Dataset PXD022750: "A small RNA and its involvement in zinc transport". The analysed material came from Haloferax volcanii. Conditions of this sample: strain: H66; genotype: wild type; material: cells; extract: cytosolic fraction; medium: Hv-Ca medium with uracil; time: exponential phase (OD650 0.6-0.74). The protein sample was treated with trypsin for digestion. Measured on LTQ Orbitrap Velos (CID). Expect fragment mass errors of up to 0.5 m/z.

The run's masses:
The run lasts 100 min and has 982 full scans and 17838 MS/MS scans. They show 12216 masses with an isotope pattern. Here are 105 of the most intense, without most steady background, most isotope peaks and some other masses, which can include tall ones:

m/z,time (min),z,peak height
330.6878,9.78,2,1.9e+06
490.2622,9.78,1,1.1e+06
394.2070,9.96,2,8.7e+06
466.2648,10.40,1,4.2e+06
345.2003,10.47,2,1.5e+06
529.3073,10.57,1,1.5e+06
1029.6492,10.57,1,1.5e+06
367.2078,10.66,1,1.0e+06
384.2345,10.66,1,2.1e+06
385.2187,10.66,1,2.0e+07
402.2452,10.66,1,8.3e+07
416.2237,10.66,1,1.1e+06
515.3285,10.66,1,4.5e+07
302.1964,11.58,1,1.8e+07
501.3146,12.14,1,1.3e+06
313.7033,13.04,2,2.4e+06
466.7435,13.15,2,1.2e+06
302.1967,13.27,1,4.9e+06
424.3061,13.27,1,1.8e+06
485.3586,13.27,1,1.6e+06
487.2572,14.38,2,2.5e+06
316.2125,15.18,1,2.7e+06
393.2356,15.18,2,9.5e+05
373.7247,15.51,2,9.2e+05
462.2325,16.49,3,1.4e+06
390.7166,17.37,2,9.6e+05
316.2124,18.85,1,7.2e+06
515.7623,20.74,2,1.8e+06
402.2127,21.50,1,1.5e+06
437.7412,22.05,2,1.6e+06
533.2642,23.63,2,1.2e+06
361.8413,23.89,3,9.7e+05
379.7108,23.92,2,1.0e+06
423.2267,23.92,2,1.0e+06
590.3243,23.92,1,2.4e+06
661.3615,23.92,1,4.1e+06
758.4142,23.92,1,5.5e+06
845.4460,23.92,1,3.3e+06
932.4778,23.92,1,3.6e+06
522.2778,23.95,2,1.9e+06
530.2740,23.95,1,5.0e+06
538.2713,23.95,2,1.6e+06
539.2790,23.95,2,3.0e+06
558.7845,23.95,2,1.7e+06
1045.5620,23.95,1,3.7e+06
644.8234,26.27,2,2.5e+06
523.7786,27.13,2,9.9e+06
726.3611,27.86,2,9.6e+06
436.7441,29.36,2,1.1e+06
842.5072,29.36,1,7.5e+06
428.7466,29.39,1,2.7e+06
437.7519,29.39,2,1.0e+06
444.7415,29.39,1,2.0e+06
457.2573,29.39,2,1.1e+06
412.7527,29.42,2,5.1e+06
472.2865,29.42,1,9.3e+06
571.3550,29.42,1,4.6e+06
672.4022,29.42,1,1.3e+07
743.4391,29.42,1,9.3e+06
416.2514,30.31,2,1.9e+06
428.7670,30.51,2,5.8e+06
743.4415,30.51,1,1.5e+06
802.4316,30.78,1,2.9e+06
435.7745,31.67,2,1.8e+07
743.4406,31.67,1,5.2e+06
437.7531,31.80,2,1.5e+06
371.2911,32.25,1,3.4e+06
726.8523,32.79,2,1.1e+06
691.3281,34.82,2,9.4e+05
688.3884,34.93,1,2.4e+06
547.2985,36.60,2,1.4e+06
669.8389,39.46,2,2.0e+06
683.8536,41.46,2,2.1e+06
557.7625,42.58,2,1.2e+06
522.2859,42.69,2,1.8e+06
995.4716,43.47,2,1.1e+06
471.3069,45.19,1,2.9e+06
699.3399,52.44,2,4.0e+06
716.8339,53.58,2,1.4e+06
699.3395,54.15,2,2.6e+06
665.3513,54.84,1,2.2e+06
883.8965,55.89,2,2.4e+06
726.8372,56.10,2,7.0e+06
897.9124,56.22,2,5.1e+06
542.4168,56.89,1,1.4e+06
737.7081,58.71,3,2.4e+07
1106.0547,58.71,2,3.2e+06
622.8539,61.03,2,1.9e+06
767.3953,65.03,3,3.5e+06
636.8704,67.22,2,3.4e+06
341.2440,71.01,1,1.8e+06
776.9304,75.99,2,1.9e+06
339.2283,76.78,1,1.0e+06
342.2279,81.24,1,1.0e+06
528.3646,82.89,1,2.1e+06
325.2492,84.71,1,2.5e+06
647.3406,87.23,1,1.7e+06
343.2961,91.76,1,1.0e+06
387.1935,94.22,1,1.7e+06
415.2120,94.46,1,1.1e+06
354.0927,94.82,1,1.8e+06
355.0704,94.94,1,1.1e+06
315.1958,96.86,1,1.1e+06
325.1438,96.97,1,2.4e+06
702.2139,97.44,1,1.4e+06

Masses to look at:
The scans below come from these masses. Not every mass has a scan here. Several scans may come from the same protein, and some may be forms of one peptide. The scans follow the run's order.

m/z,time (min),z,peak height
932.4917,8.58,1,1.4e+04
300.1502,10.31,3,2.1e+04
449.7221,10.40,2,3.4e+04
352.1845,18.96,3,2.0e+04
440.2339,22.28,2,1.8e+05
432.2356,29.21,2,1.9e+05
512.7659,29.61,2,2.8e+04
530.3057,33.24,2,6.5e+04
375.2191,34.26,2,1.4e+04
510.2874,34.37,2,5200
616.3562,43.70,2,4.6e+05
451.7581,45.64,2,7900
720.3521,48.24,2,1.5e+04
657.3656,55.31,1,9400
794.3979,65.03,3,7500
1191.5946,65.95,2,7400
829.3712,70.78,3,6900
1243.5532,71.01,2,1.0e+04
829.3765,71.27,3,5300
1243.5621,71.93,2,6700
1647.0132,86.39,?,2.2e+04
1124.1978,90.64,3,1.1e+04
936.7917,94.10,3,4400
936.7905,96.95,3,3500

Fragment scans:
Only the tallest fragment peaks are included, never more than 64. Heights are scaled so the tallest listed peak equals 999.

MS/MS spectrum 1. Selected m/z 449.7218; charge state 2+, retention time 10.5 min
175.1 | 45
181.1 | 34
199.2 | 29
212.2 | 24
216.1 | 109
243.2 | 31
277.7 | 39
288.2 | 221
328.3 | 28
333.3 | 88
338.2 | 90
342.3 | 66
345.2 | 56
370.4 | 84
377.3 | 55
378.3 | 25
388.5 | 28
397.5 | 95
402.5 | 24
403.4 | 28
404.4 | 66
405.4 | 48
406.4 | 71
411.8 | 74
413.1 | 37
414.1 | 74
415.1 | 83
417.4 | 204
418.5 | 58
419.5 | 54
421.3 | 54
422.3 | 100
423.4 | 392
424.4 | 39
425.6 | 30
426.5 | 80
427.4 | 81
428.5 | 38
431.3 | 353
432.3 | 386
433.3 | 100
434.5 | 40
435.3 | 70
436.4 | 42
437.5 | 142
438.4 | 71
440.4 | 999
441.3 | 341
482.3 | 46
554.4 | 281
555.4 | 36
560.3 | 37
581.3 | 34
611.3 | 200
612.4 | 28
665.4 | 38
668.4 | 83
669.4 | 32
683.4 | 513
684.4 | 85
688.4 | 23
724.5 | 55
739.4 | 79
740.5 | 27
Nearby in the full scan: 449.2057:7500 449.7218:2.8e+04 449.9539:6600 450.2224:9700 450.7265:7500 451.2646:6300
Peak annotations: 175.1 is y1+ +R | 288.2 is y2+ +I | 417.4 is y3+ +E | 554.4 is y4+ +H | 683.4 is y5+ +E | 216.1 is b2+ +SQ | 345.2 is b3+ +E | 482.3 is b4+ +H | 611.3 is b5+ +E | 724.5 is b6+ +I | 665.4 is y5-H2O+ | 333.3 is y5-H2O++ | 199.2 is b2-NH3+ | 440.4 is precursor-H2O++ | 418.5 is y3+ isotope | 555.4 is y4+ isotope | 612.4 is b5+ isotope | 684.4 is y5+ isotope
ID: SQEHEIR
Confidence in the match: 0.99
From: Small ribosomal subunit protein eS1 (rps3ae, A0A8T5CTT4)

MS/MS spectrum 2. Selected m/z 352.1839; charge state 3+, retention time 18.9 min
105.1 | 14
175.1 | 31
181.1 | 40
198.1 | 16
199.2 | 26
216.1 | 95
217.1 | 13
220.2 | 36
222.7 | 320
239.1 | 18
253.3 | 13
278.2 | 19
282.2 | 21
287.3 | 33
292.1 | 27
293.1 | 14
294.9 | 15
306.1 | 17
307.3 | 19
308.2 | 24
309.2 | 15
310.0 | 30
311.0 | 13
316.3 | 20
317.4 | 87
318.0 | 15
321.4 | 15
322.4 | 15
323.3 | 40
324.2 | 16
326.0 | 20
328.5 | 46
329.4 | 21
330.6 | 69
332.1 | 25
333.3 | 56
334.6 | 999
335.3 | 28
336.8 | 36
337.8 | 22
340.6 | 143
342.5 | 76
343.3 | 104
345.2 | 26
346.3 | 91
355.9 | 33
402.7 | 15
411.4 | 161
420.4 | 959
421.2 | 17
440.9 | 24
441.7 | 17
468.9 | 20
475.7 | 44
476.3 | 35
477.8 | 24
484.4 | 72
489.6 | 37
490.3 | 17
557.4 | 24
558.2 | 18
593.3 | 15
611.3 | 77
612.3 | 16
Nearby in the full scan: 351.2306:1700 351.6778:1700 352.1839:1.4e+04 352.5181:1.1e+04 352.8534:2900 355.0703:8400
Compared with scan 1, the neutral mass is about 156.10 Da heavier. The peaks in common include scan 1's b2+, b3+, b5+ and y1+.
Peak annotations: 175.1 is y1+ +R | 222.7 is y3++ +IR | 287.3 is y4++ +E | 355.9 is y5++ +H | 420.4 is y6++ +E | 484.4 is y7++ +Q | 216.1 is b2+ +SQ | 345.2 is b3+ +E | 611.3 is b5+ +HE | 440.9 is b7++ +IR | 411.4 is y6-H2O++ | 317.4 is y7-H2O+++ or a3+ | 346.3 is precursor-H2O+++ | 612.3 is b5+ isotope
ID: SQEHEIRR
Confidence in the match: 0.90
From: Small ribosomal subunit protein eS1 (rps3ae, A0A8T5CTT4)

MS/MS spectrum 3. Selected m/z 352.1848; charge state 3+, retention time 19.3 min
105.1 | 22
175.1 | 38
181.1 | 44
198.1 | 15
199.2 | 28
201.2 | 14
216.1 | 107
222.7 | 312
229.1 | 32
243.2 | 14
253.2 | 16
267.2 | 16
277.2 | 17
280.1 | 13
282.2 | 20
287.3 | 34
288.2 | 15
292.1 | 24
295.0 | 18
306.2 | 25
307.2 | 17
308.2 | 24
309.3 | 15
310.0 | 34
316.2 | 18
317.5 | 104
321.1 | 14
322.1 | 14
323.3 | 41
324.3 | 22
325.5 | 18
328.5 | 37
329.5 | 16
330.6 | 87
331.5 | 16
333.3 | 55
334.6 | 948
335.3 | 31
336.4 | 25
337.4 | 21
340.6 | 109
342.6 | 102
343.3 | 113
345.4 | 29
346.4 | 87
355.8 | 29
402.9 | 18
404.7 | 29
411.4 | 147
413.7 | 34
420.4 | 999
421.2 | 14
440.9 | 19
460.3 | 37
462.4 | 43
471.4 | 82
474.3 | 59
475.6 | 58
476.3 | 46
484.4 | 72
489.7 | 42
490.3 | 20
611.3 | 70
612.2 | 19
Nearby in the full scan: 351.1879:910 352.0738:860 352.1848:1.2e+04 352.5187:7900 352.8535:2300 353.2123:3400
The same precursor as scan 2 and at about the same time. The peaks in common include scan 2's b2+, b5+, y1+, y3++, y4++, y5++, y6++ and y7++.
Peak annotations: 175.1 is y1+ +R | 222.7 is y3++ +IR | 287.3 is y4++ +E | 355.8 is y5++ +H | 420.4 is y6++ +E | 484.4 is y7++ +Q | 216.1 is b2+ +SQ | 611.3 is b5+ +EHE | 306.2 is b5++ | 411.4 is y6-H2O++ | 346.4 is precursor-H2O+++ | 612.2 is b5+ isotope
ID: SQEHEIRR
Confidence in the match: 0.95
From: Small ribosomal subunit protein eS1 (rps3ae, A0A8T5CTT4)

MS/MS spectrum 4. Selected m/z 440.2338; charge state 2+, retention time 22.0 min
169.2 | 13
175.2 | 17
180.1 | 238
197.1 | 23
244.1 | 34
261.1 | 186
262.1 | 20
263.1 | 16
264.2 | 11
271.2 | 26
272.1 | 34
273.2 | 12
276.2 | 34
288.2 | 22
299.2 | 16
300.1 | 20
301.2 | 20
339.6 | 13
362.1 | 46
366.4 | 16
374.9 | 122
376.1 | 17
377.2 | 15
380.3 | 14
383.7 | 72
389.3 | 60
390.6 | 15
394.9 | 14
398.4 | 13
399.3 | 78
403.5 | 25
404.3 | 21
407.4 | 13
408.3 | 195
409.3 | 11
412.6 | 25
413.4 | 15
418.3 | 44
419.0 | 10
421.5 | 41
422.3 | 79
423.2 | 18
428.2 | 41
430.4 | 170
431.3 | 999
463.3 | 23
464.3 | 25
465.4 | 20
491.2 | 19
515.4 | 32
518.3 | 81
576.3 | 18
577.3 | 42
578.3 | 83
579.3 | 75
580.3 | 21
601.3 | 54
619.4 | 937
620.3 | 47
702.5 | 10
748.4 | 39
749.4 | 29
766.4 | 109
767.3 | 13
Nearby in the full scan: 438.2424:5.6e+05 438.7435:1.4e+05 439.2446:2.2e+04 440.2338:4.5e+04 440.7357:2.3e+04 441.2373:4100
Peak annotations: 276.2 is y2+ +TR | 389.3 is y3+ +L | 518.3 is y4+ +E | 619.4 is y5+ +T | 766.4 is y6+ +M(ox) | 383.7 is y6++ | 261.1 is b2+ +IM(ox) | 362.1 is b3+ +T | 601.3 is y5-H2O+ | 748.4 is y6-H2O+ | 374.9 is y6-H2O++ | 431.3 is precursor-H2O++ | 620.3 is y5+ isotope | 767.3 is y6+ isotope
ID: IM(ox)TELTR
Confidence in the match: 0.99
From: Small ribosomal subunit protein eS1 (rps3ae, A0A8T5CTT4)

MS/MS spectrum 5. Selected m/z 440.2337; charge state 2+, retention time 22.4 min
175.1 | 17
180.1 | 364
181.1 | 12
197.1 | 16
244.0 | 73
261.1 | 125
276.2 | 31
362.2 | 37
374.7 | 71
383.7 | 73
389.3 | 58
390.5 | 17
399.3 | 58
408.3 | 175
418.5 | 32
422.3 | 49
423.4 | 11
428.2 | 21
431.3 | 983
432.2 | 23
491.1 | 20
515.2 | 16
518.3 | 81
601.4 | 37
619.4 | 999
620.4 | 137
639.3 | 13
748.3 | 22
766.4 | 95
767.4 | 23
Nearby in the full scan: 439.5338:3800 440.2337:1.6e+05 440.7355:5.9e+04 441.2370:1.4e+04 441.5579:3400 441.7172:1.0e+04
The same precursor as scan 4 and at about the same time. Recurring here: scan 4's b2+, b3+, y2+, y3+, y4+, y5+, y6+ and y6++.
Peak annotations: 175.1 is y1+ +R | 276.2 is y2+ +T | 389.3 is y3+ +L | 518.3 is y4+ +E | 619.4 is y5+ +T | 766.4 is y6+ +M(ox) | 383.7 is y6++ | 261.1 is b2+ +IM(ox) | 362.2 is b3+ +T | 491.1 is b4+ +E | 601.4 is y5-H2O+ | 748.3 is y6-H2O+ | 374.7 is y6-H2O++ | 431.3 is precursor-H2O++ | 390.5 is y3+ isotope | 620.4 is y5+ isotope | 767.4 is y6+ isotope
ID: IM(ox)TELTR
Confidence in the match: 0.99
From: Small ribosomal subunit protein eS1 (rps3ae, A0A8T5CTT4)

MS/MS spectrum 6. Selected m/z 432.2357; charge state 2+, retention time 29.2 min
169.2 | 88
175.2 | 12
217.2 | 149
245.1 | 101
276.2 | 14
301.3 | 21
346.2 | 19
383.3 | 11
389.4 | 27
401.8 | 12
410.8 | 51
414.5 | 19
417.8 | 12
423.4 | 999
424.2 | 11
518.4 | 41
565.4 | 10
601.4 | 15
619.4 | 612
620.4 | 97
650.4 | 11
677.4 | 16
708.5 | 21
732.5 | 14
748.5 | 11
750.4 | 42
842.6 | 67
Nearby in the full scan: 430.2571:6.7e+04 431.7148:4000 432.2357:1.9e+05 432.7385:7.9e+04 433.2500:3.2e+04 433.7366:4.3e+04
Compared with scan 5, this peptide measures about 16.00 Da lighter. Recurring here: scan 5's y1+, y2+, y3+, y4+ and y5+. Shifted by that mass: that scan's b2+ to 245.1, b3+ to 346.2, y6+ to 750.4.
Peak annotations: 175.2 is y1+ +R | 276.2 is y2+ +T | 389.4 is y3+ +L | 518.4 is y4+ +E | 619.4 is y5+ +T | 750.4 is y6+ +M | 245.1 is b2+ +IM | 346.2 is b3+ +T | 301.3 is y5-H2O++ | 217.2 is a2+ | 423.4 is precursor-H2O++ | 620.4 is y5+ isotope
ID: IMTELTR
Confidence in the match: 0.99
From: Small ribosomal subunit protein eS1 (rps3ae, A0A8T5CTT4)

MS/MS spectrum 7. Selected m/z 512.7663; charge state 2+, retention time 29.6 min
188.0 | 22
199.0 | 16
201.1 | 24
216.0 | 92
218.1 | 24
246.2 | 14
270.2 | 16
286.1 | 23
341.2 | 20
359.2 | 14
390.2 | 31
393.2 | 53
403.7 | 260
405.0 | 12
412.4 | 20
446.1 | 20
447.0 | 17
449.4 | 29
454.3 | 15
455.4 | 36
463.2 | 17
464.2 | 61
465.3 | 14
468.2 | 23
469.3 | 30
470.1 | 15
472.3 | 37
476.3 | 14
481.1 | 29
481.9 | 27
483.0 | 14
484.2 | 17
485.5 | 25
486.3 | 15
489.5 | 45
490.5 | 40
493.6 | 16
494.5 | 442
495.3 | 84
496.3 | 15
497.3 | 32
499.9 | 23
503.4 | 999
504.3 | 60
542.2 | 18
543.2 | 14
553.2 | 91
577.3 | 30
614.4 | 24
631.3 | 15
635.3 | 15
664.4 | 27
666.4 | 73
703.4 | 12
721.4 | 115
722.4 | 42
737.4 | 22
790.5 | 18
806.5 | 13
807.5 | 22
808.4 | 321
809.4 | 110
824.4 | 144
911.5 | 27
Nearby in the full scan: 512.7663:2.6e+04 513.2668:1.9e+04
Peak annotations: 218.1 is y2+ +AK | 390.2 is y4+ +GD | 553.2 is y5+ +Y | 666.4 is y6+ +I | 737.4 is y7+ +A | 824.4 is y8+ +S | 911.5 is y9+ +S | 472.3 is b5+ | 403.7 is y8-H2O++ | 664.4 is a7+ | 503.4 is precursor-H2O++
ID: LSSAIYGDAK
Confidence in the match: 0.90
From: Small ribosomal subunit protein eS1 (rps3ae, A0A8T5CTT4)

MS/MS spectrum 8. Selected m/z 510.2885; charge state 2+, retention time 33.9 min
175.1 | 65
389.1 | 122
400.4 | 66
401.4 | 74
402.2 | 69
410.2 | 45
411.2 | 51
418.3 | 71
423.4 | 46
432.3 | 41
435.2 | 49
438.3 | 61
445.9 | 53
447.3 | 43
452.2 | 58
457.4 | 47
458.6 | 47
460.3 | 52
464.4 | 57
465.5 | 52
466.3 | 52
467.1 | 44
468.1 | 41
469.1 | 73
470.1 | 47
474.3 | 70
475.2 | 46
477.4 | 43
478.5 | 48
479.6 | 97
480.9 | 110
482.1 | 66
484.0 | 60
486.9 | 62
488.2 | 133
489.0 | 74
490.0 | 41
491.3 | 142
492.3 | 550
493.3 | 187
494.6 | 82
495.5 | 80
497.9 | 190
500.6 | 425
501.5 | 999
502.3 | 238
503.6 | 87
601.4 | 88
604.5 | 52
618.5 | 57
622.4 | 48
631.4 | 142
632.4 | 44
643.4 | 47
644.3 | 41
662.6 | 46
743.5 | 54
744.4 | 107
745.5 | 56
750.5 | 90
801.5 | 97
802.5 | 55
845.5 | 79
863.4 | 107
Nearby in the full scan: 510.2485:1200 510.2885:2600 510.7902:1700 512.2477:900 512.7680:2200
Against scan 6, the neutral mass is about 156.11 Da heavier. The peaks in common include scan 6's y1+, y3+ and y6+. Shifted by that mass: scan 6's b2+ to 401.4 (b3+ here).
Peak annotations: 175.1 is y1+ +R | 389.1 is y3+ +LT | 750.5 is y6+ +MTE | 863.4 is y7+ +I | 401.4 is b3+ +RIM | 631.4 is b5+ +TE | 744.4 is b6+ +L | 601.4 is y5-H2O+ | 474.3 is a4+ | 501.5 is precursor-H2O++ | 632.4 is b5+ isotope | 745.5 is b6+ isotope
ID: RIMTELTR
Confidence in the match: 0.99
From: Small ribosomal subunit protein eS1 (rps3ae, A0A8T5CTT4)

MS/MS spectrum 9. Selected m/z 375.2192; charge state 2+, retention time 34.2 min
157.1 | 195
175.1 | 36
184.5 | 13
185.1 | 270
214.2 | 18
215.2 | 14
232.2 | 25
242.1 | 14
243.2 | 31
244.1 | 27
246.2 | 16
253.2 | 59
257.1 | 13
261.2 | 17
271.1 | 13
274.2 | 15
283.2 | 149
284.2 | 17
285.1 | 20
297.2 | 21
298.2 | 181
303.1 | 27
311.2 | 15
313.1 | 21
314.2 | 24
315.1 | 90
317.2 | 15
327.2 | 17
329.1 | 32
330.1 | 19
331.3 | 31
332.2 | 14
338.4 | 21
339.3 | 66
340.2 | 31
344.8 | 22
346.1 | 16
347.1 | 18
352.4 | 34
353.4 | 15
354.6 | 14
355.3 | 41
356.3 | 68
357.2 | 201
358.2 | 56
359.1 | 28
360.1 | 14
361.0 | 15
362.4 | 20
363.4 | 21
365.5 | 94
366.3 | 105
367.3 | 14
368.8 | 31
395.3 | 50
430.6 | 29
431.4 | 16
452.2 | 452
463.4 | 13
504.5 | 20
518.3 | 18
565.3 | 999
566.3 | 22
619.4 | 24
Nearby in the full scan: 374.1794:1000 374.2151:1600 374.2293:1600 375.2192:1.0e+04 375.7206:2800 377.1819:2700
Peak annotations: 175.1 is y1+ +R | 232.2 is y2+ +G | 395.3 is y3+ +Y | 452.2 is y4+ +G | 565.3 is y5+ +L | 283.2 is y5++ | 185.1 is b2+ +AL | 298.2 is b3+ +L | 355.3 is b4+ +G | 157.1 is a2+ or y1-H2O+ | 366.3 is precursor-H2O++ | 566.3 is y5+ isotope
ID: ALLGYGR
Confidence in the match: 0.99
From: GNAT family N-acetyltransferase (JK351_17450, A0A8T5CG59)

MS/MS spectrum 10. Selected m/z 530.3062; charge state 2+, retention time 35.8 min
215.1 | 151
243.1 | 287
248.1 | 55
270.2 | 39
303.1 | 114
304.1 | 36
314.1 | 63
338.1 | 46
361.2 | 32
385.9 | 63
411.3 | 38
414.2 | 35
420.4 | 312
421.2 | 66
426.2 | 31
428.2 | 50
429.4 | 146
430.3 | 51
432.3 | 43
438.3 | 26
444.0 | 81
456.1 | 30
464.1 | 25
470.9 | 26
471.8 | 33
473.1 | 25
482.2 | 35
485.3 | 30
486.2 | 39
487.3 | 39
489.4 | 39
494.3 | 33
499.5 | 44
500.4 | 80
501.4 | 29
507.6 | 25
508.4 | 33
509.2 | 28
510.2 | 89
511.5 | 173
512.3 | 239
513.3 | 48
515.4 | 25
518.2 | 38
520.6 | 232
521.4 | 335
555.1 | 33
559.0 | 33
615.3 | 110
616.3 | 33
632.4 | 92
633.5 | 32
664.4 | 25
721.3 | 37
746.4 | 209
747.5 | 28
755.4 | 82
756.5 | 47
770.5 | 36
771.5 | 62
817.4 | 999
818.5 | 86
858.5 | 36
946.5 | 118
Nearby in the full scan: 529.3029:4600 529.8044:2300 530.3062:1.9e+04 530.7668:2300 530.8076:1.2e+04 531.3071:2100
Peak annotations: 248.1 is y2+ +TK | 361.2 is y3+ +I | 432.3 is y4+ +A | 632.4 is y6+ +VT | 746.4 is y7+ +N | 817.4 is y8+ +A | 946.5 is y9+ +E | 243.1 is b2+ +IE | 314.1 is b3+ +A | 428.2 is b4+ +N | 414.2 is y4-H2O+ | 615.3 is y6-NH3+ | 510.2 is b5-NH3+ | 215.1 is a2+ | 521.4 is precursor-H2O++ | 616.3 is y6-NH3+ isotope | 633.5 is y6+ isotope | 747.5 is y7+ isotope | 818.5 is y8+ isotope
ID: IEANVTAITK
Confidence in the match: 0.99
From: Small ribosomal subunit protein eS1 (rps3ae, A0A8T5CTT4)

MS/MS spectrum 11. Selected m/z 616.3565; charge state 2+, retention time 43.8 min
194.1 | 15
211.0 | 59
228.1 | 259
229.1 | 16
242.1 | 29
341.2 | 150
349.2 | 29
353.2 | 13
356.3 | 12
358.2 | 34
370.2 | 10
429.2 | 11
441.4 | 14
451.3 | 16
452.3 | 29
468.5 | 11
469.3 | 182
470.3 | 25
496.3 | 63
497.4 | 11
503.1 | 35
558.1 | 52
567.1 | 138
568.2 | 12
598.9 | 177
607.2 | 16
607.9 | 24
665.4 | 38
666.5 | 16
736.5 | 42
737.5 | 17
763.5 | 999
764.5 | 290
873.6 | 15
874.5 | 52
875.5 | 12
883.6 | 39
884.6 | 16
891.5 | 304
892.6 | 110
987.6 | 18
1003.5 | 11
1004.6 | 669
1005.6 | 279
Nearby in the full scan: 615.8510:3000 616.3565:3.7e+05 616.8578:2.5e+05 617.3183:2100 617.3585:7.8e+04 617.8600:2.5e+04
Peak annotations: 349.2 is y3+ +TTK | 496.3 is y4+ +F | 763.5 is y7+ +PVA | 891.5 is y8+ +Q | 1004.6 is y9+ +L | 503.1 is y9++ | 567.1 is y10++ +Q | 228.1 is b2+ +VQ | 341.2 is b3+ +L | 469.3 is b4+ +Q | 665.4 is b6+ +PV | 736.5 is b7+ +A | 883.6 is b8+ +F | 874.5 is y8-NH3+ | 558.1 is y10-H2O++ | 211.0 is b2-NH3+ | 452.3 is b4-NH3+ | 470.3 is b4+ isotope | 497.4 is y4+ isotope | 737.5 is b7+ isotope | 764.5 is y7+ isotope | 875.5 is y8-NH3+ isotope | 884.6 is b8+ isotope | 892.6 is y8+ isotope | 1005.6 is y9+ isotope
ID: VQLQPVAFTTK
Confidence in the match: 0.99
From: Small ribosomal subunit protein eS1 (rps3ae, A0A8T5CTT4)

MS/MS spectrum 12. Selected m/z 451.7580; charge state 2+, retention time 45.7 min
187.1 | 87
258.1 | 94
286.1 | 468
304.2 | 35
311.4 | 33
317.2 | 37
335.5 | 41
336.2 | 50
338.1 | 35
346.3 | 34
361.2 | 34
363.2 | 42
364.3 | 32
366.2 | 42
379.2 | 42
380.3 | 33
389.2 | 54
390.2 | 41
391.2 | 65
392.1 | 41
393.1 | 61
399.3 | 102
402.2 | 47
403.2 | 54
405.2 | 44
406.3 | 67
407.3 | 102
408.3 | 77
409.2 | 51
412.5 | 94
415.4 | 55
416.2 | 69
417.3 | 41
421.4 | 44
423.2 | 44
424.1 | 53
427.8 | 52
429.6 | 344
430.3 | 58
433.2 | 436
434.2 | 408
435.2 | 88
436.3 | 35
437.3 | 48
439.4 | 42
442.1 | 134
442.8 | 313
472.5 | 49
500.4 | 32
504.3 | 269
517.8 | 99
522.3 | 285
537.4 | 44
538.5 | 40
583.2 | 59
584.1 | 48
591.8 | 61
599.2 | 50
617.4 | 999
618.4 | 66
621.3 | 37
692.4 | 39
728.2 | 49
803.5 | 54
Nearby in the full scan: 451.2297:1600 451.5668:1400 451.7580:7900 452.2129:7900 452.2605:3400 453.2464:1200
Peak annotations: 304.2 is y2+ +ER | 403.2 is y3+ +V | 504.3 is y4+ +T | 617.4 is y5+ +L | 803.5 is y6+ +W | 286.1 is b2+ +VW | 399.3 is b3+ +L | 500.4 is b4+ +T | 258.1 is a2+ | 442.8 is precursor-H2O++ | 618.4 is y5+ isotope
ID: VWLTVER
Confidence in the match: 0.99
From: GNAT family N-acetyltransferase (JK351_17450, A0A8T5CG59)

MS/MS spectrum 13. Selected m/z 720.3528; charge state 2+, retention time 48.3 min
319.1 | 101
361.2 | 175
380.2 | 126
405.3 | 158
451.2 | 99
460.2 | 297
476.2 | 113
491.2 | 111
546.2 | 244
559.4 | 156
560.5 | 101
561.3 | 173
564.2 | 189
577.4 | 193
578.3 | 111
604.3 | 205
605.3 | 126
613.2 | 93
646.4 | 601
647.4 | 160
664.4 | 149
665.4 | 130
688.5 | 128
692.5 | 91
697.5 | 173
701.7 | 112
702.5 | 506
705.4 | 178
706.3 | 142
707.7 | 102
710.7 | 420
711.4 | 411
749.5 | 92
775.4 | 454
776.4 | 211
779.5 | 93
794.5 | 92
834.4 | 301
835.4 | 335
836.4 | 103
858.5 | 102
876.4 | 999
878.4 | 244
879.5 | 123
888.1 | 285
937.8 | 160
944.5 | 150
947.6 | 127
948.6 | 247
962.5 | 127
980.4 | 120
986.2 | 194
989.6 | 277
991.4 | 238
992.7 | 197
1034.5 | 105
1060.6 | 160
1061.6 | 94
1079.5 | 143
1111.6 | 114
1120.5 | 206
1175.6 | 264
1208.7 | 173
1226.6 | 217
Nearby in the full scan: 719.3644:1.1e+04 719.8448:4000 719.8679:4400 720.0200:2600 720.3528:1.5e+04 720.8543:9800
Peak annotations: 361.2 is y3+ +EGR | 460.2 is y4+ +V | 559.4 is y5+ +V | 646.4 is y6+ +S | 775.4 is y7+ +E | 876.4 is y8+ +T | 989.6 is y9+ +L | 1060.6 is y10+ +A | 1175.6 is y11+ +D | 380.2 is b3+ +TYD | 451.2 is b4+ +A | 564.2 is b5+ +L | 794.5 is b7+ +TE | 980.4 is b9+ +SV | 1079.5 is b10+ +V | 1208.7 is b11+ +E | 858.5 is y8-H2O+ | 546.2 is b5-H2O+ | 962.5 is b9-H2O+ | 711.4 is precursor-H2O++
ID: TYDALTESVVEGR
Confidence in the match: 0.99
From: Small ribosomal subunit protein eS1 (rps3ae, A0A8T5CTT4)

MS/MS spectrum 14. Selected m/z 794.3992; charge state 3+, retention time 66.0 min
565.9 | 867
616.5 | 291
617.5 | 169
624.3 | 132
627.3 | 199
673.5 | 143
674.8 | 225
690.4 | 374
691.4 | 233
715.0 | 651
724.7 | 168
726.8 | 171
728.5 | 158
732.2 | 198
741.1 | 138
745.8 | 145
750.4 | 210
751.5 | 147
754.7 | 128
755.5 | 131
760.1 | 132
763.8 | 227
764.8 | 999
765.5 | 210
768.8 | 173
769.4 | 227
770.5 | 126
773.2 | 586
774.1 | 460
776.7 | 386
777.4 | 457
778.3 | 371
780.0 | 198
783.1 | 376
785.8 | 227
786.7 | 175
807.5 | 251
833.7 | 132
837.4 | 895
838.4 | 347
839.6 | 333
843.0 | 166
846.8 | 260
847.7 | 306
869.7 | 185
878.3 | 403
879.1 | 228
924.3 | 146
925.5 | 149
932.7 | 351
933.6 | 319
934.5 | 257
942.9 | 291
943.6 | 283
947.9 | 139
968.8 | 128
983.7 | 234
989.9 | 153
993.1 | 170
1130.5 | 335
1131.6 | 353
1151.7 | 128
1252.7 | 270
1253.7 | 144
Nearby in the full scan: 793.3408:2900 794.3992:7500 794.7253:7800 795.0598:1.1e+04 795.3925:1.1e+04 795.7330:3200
Peak annotations: 847.7 is y7+ | 1130.5 is y10+ +PDA | 565.9 is y10++ | 616.5 is y11++ +T | 878.3 is y17++ | 627.3 is b6+ | 769.4 is b8+ +AA | 674.8 is b14++ | 932.7 is b19++ | 770.5 is b8+ isotope
ID: ADVIVEAANGPLTPDADDVLTER
Confidence in the match: 0.90
From: Glutamate dehydrogenase (JK351_01740, A0A8T5C769)

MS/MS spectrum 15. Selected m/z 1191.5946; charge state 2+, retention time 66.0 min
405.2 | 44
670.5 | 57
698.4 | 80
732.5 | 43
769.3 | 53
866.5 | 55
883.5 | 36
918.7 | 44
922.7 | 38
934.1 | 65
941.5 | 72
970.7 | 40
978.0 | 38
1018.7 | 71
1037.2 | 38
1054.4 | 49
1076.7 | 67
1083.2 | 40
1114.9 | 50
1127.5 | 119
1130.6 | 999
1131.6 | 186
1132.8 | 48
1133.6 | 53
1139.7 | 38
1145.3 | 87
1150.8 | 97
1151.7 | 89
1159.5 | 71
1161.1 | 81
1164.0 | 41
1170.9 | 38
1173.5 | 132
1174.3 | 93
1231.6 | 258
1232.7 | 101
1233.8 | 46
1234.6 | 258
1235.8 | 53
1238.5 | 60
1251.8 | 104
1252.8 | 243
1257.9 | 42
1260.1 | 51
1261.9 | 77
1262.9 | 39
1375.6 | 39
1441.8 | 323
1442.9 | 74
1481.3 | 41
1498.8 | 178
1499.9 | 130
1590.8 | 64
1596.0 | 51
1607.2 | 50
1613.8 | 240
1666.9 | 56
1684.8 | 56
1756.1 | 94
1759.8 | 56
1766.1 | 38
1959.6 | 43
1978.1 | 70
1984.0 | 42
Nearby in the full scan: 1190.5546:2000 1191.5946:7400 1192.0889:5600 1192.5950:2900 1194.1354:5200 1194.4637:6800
Peak annotations: 405.2 is y3+ +TER | 732.5 is y6+ +DVL | 918.7 is y8+ +AD | 1130.6 is y10+ +PD | 1231.6 is y11+ +T | 1441.8 is y13+ +PL | 1498.8 is y14+ +G | 1613.8 is y15+ +N(deam) | 1684.8 is y16+ +A | 1756.1 is y17+ +A | 1984.0 is y19+ +VE | 698.4 is b7+ | 769.3 is b8+ +A | 941.5 is b10+ +N(deam)G | 1151.7 is b12+ +PL | 1252.8 is b13+ +T | 1978.1 is b20+ | 1666.9 is y16-H2O+ | 934.1 is y18-H2O++ | 866.5 is b9-H2O+ | 1133.6 is b12-H2O+ | 1234.6 is b13-H2O+ | 670.5 is a7+ | 1131.6 is y10+ isotope | 1232.7 is y11+ isotope | 1442.9 is y13+ isotope | 1499.9 is y14+ isotope
ID: ADVIVEAAN(deam)GPLTPDADDVLTER
Confidence in the match: 0.90
From: Glutamate dehydrogenase (JK351_01740, A0A8T5C769)

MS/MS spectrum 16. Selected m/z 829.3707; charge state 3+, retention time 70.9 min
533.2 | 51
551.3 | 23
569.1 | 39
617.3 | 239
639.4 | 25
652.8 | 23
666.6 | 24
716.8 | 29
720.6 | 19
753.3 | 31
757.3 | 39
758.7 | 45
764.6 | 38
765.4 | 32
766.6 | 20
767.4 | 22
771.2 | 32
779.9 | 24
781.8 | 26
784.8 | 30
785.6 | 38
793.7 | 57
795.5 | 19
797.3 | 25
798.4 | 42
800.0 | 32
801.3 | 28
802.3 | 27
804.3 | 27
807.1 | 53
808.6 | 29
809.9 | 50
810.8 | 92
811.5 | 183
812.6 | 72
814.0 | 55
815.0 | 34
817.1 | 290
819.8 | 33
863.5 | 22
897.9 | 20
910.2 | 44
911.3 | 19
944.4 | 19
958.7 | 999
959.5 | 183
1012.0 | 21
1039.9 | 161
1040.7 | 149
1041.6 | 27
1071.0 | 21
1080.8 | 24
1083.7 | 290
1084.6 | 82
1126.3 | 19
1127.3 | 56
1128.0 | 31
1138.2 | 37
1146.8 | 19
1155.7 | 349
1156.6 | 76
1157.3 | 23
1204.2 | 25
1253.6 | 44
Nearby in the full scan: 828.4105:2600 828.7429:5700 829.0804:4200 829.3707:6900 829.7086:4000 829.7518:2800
Peak annotations: 617.3 is y11++ | 1253.6 is b12+
ID: TFSDAVADPYDAPPLSFTDGEDR
Confidence in the match: 0.90
From: GNAT family N-acetyltransferase (JK351_17450, A0A8T5CG59)

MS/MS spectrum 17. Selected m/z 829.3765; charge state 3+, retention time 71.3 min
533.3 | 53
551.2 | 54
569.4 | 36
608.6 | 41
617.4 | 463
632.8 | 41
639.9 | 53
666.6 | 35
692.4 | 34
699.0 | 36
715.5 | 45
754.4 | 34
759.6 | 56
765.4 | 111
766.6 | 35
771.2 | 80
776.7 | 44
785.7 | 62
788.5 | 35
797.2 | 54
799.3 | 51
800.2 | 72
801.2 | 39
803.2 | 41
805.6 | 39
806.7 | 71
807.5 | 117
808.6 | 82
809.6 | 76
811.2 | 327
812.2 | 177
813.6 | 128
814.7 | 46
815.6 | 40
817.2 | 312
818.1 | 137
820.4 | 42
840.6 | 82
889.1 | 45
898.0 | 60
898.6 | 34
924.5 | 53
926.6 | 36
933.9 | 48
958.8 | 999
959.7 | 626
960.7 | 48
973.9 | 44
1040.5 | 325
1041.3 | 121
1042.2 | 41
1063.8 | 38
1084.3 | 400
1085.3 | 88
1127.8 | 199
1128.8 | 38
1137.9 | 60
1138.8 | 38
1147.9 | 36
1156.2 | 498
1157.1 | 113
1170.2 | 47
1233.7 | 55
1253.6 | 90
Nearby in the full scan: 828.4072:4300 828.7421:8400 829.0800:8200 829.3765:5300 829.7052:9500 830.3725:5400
Peak annotations: 617.4 is y11++ | 840.6 is y15++ | 807.5 is b8+ | 1253.6 is b12+ | 1156.2 is b22++
ID: TFSDAVADPYDAPPLSFTDGEDR
Confidence in the match: 0.60
From: GNAT family N-acetyltransferase (JK351_17450, A0A8T5CG59), if the peptide is right

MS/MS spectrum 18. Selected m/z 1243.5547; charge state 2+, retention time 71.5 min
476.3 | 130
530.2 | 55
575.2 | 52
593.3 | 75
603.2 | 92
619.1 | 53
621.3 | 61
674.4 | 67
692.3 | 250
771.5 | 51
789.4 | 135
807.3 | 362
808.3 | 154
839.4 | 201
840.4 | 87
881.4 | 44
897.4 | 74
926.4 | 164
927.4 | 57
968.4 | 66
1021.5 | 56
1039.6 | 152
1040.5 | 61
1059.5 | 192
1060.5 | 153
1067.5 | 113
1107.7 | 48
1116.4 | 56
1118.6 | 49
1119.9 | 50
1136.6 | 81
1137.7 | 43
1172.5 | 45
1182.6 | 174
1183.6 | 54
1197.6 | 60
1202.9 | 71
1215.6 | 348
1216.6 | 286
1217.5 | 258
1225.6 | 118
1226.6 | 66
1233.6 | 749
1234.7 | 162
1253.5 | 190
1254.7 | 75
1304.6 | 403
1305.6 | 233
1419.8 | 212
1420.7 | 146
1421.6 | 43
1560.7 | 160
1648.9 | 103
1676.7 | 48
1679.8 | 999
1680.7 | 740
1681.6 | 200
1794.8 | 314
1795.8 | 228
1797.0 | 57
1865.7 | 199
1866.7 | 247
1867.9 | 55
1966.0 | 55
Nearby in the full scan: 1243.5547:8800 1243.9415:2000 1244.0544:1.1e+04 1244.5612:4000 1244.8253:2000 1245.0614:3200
Peak annotations: 476.3 is y4+ | 839.4 is y7+ +FTD | 926.4 is y8+ +S | 1039.6 is y9+ +L | 1136.6 is y10+ +P | 1233.6 is y11+ +P | 1304.6 is y12+ +A | 1419.8 is y13+ +D | 1679.8 is y15+ +PY | 1794.8 is y16+ +D | 1865.7 is y17+ +A | 1119.9 is y21++ | 621.3 is b6+ | 807.3 is b8+ +AD | 1067.5 is b10+ +PY | 1182.6 is b11+ +D | 1253.5 is b12+ +A | 1560.7 is b15+ +PPL | 1021.5 is y9-H2O+ | 1118.6 is y10-H2O+ | 1215.6 is y11-H2O+ | 603.2 is b6-H2O+ | 789.4 is b8-H2O+ | 593.3 is a6+ | 692.3 is y6+ or b7+ | 808.3 is b8+ isotope | 927.4 is y8+ isotope | 1040.5 is y9+ isotope | 1137.7 is y10+ isotope | 1183.6 is b11+ isotope | 1254.7 is b12+ isotope | 1305.6 is y12+ isotope | 1420.7 is y13+ isotope | 1680.7 is y15+ isotope | 1795.8 is y16+ isotope | 1866.7 is y17+ isotope
ID: TFSDAVADPYDAPPLSFTDGEDR
Confidence in the match: 0.99
From: GNAT family N-acetyltransferase (JK351_17450, A0A8T5CG59)

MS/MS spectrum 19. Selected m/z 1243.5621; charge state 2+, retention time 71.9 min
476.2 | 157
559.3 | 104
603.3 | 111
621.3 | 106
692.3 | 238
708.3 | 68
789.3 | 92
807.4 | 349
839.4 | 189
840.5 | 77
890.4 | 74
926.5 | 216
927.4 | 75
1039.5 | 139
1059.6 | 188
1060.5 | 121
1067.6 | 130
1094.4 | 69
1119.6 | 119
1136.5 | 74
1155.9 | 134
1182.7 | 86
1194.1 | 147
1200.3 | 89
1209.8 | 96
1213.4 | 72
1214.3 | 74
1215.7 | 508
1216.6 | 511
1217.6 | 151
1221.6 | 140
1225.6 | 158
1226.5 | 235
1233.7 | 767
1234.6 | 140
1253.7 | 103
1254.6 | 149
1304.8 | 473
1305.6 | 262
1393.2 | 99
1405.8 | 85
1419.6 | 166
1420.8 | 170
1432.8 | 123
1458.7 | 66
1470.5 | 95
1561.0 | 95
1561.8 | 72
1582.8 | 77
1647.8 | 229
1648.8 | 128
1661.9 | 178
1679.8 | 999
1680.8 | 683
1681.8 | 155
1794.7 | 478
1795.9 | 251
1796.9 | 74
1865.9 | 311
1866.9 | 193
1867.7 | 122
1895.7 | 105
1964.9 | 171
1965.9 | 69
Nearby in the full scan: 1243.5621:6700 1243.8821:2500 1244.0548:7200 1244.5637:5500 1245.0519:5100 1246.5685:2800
The same precursor as scan 18 and at about the same time. Recurring here: that scan's y9+, y10+, y11+, y12+, y13+, y15+, y16+ and y17+.
Peak annotations: 476.2 is y4+ | 839.4 is y7+ +FTD | 926.5 is y8+ +S | 1039.5 is y9+ +L | 1136.5 is y10+ +P | 1233.7 is y11+ +P | 1304.8 is y12+ +A | 1419.6 is y13+ +D | 1582.8 is y14+ +Y | 1679.8 is y15+ +P | 1794.7 is y16+ +D | 1865.9 is y17+ +A | 1964.9 is y18+ +V | 621.3 is b6+ | 807.4 is b8+ +AD | 1067.6 is b10+ +PY | 1253.7 is b12+ +DA | 1647.8 is b16+ | 1216.6 is y11-NH3+ | 603.3 is b6-H2O+ | 789.3 is b8-H2O+ | 1225.6 is a12+ | 692.3 is y6+ or b7+ | 1119.6 is y21++ or y10-NH3+ | 927.4 is y8+ isotope | 1217.6 is y11-NH3+ isotope | 1305.6 is y12+ isotope | 1420.8 is y13+ isotope | 1648.8 is b16+ isotope | 1680.8 is y15+ isotope | 1795.9 is y16+ isotope | 1866.9 is y17+ isotope | 1965.9 is y18+ isotope
ID: TFSDAVADPYDAPPLSFTDGEDR
Confidence in the match: 0.90
From: GNAT family N-acetyltransferase (JK351_17450, A0A8T5CG59)

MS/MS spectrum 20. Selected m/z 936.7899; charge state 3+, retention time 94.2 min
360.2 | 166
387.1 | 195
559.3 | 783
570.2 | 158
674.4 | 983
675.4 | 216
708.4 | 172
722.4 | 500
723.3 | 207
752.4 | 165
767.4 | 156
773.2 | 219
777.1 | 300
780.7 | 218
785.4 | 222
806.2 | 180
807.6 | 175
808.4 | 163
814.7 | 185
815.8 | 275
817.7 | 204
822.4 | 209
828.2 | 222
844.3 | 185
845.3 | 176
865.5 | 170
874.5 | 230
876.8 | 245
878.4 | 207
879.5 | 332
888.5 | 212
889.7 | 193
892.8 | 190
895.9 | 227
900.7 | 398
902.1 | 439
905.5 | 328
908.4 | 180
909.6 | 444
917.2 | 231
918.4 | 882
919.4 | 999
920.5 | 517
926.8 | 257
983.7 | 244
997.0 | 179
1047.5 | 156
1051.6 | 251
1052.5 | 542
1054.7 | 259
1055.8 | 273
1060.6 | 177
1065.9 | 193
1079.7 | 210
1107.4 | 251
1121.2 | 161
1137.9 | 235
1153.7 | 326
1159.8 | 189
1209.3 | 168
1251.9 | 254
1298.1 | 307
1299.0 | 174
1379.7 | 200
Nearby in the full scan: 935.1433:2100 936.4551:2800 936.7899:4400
Peak annotations: 888.5 is y8+ | 1051.6 is y9+ +Y | 828.2 is y16++ | 1055.8 is y21++ | 1298.1 is y26++ | 570.2 is b5+ | 785.4 is b8+ +GAS | 983.7 is b10+ +VV | 1054.7 is b11+ +A | 1153.7 is b12+ +V | 822.4 is b18++ | 1209.3 is b25++
ID: LVEDLGASVVAVSDSSGGIYDPDGLDTR with an M+1 precursor
Confidence in the match: 0.90
From: Glutamate dehydrogenase (JK351_01740, A0A8T5C769)

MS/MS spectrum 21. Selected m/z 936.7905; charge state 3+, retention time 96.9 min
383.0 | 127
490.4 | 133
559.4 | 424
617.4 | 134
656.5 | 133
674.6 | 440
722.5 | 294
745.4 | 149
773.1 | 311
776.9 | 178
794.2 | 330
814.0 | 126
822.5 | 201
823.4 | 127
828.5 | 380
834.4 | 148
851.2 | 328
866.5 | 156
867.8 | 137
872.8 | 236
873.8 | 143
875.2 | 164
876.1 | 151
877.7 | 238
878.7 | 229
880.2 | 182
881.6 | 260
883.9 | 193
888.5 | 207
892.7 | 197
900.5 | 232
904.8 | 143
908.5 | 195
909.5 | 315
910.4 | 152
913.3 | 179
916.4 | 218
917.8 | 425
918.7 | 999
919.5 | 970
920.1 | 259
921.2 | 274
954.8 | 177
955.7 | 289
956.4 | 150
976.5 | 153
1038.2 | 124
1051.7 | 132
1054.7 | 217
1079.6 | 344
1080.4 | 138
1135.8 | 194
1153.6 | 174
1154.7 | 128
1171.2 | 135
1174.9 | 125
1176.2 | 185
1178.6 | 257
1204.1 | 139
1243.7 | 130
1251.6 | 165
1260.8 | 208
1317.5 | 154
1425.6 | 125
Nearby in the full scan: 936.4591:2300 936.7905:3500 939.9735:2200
Peak annotations: 888.5 is y8+ | 1051.7 is y9+ +Y | 877.7 is y17++ | 913.3 is y18++ +A | 1176.2 is y24++ | 1054.7 is b11+ | 1153.6 is b12+ +V | 794.2 is b17++ | 822.5 is b18++ +G | 1317.5 is b27++ | 866.5 is b9-H2O+ | 1135.8 is b12-H2O+ | 955.7 is a10+ | 1154.7 is b12+ isotope
ID: LVEDLGASVVAVSDSSGGIYDPDGLDTR with an M+1 precursor
Confidence in the match: 0.80
From: Glutamate dehydrogenase (JK351_01740, A0A8T5C769), if the peptide is right

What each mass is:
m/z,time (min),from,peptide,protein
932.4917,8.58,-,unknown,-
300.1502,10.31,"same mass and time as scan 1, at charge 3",SQEHEIR,rps3ae
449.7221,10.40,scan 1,SQEHEIR,rps3ae
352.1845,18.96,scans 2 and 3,SQEHEIRR,rps3ae
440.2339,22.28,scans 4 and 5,IM(ox)TELTR,rps3ae
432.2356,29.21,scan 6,IMTELTR,rps3ae
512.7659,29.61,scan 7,LSSAIYGDAK,rps3ae
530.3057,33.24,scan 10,IEANVTAITK,rps3ae
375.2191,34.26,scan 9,ALLGYGR,GNAT family N-acetyltransferase (A0A8T5CG59)
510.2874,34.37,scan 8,RIMTELTR,rps3ae
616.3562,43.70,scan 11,VQLQPVAFTTK,rps3ae
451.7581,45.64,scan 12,VWLTVER,GNAT family N-acetyltransferase (A0A8T5CG59)
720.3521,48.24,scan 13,TYDALTESVVEGR,rps3ae
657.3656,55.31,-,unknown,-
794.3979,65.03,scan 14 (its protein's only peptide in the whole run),ADVIVEAANGPLTPDADDVLTER,Glutamate dehydrogenase (A0A8T5C769) (rests on one peptide)
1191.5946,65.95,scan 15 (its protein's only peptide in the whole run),ADVIVEAAN(deam)GPLTPDADDVLTER,Glutamate dehydrogenase (A0A8T5C769) (rests on one peptide)
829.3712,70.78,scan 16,TFSDAVADPYDAPPLSFTDGEDR,GNAT family N-acetyltransferase (A0A8T5CG59)
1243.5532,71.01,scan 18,TFSDAVADPYDAPPLSFTDGEDR,GNAT family N-acetyltransferase (A0A8T5CG59)
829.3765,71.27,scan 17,TFSDAVADPYDAPPLSFTDGEDR (uncertain),"GNAT family N-acetyltransferase (A0A8T5CG59), if the peptide is right"
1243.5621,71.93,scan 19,TFSDAVADPYDAPPLSFTDGEDR,GNAT family N-acetyltransferase (A0A8T5CG59)
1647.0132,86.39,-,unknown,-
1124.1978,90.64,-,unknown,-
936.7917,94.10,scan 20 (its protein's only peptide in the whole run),LVEDLGASVVAVSDSSGGIYDPDGLDTR with an M+1 precursor,Glutamate dehydrogenase (A0A8T5C769) (rests on one peptide)
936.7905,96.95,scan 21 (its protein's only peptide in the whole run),LVEDLGASVVAVSDSSGGIYDPDGLDTR with an M+1 precursor (uncertain),"Glutamate dehydrogenase (A0A8T5C769), if the peptide is right (rests on one peptide)"

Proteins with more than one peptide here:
- Scans 1, 2, 3, 4, 5, 6, 7, 8, 10, 11 and 13: 8 peptides of Small ribosomal subunit protein eS1 (rps3ae, A0A8T5CTT4). These scans cover residues 100-109, 114-124, 129-143 and 150-172 of its 220 residues.
- Scans 9, 12, 16, 18 and 19: 3 peptides of GNAT family N-acetyltransferase (JK351_17450, A0A8T5CG59). These scans cover residues 5-27, 126-132 and 139-145 of its 184 residues. Scan 17 may belong here too.
- Scans 14, 15 and 20: 2 peptides of Glutamate dehydrogenase (JK351_01740, A0A8T5C769). These scans cover residues 229-256 and 309-331 of its 417 residues. Scan 21 may belong here too.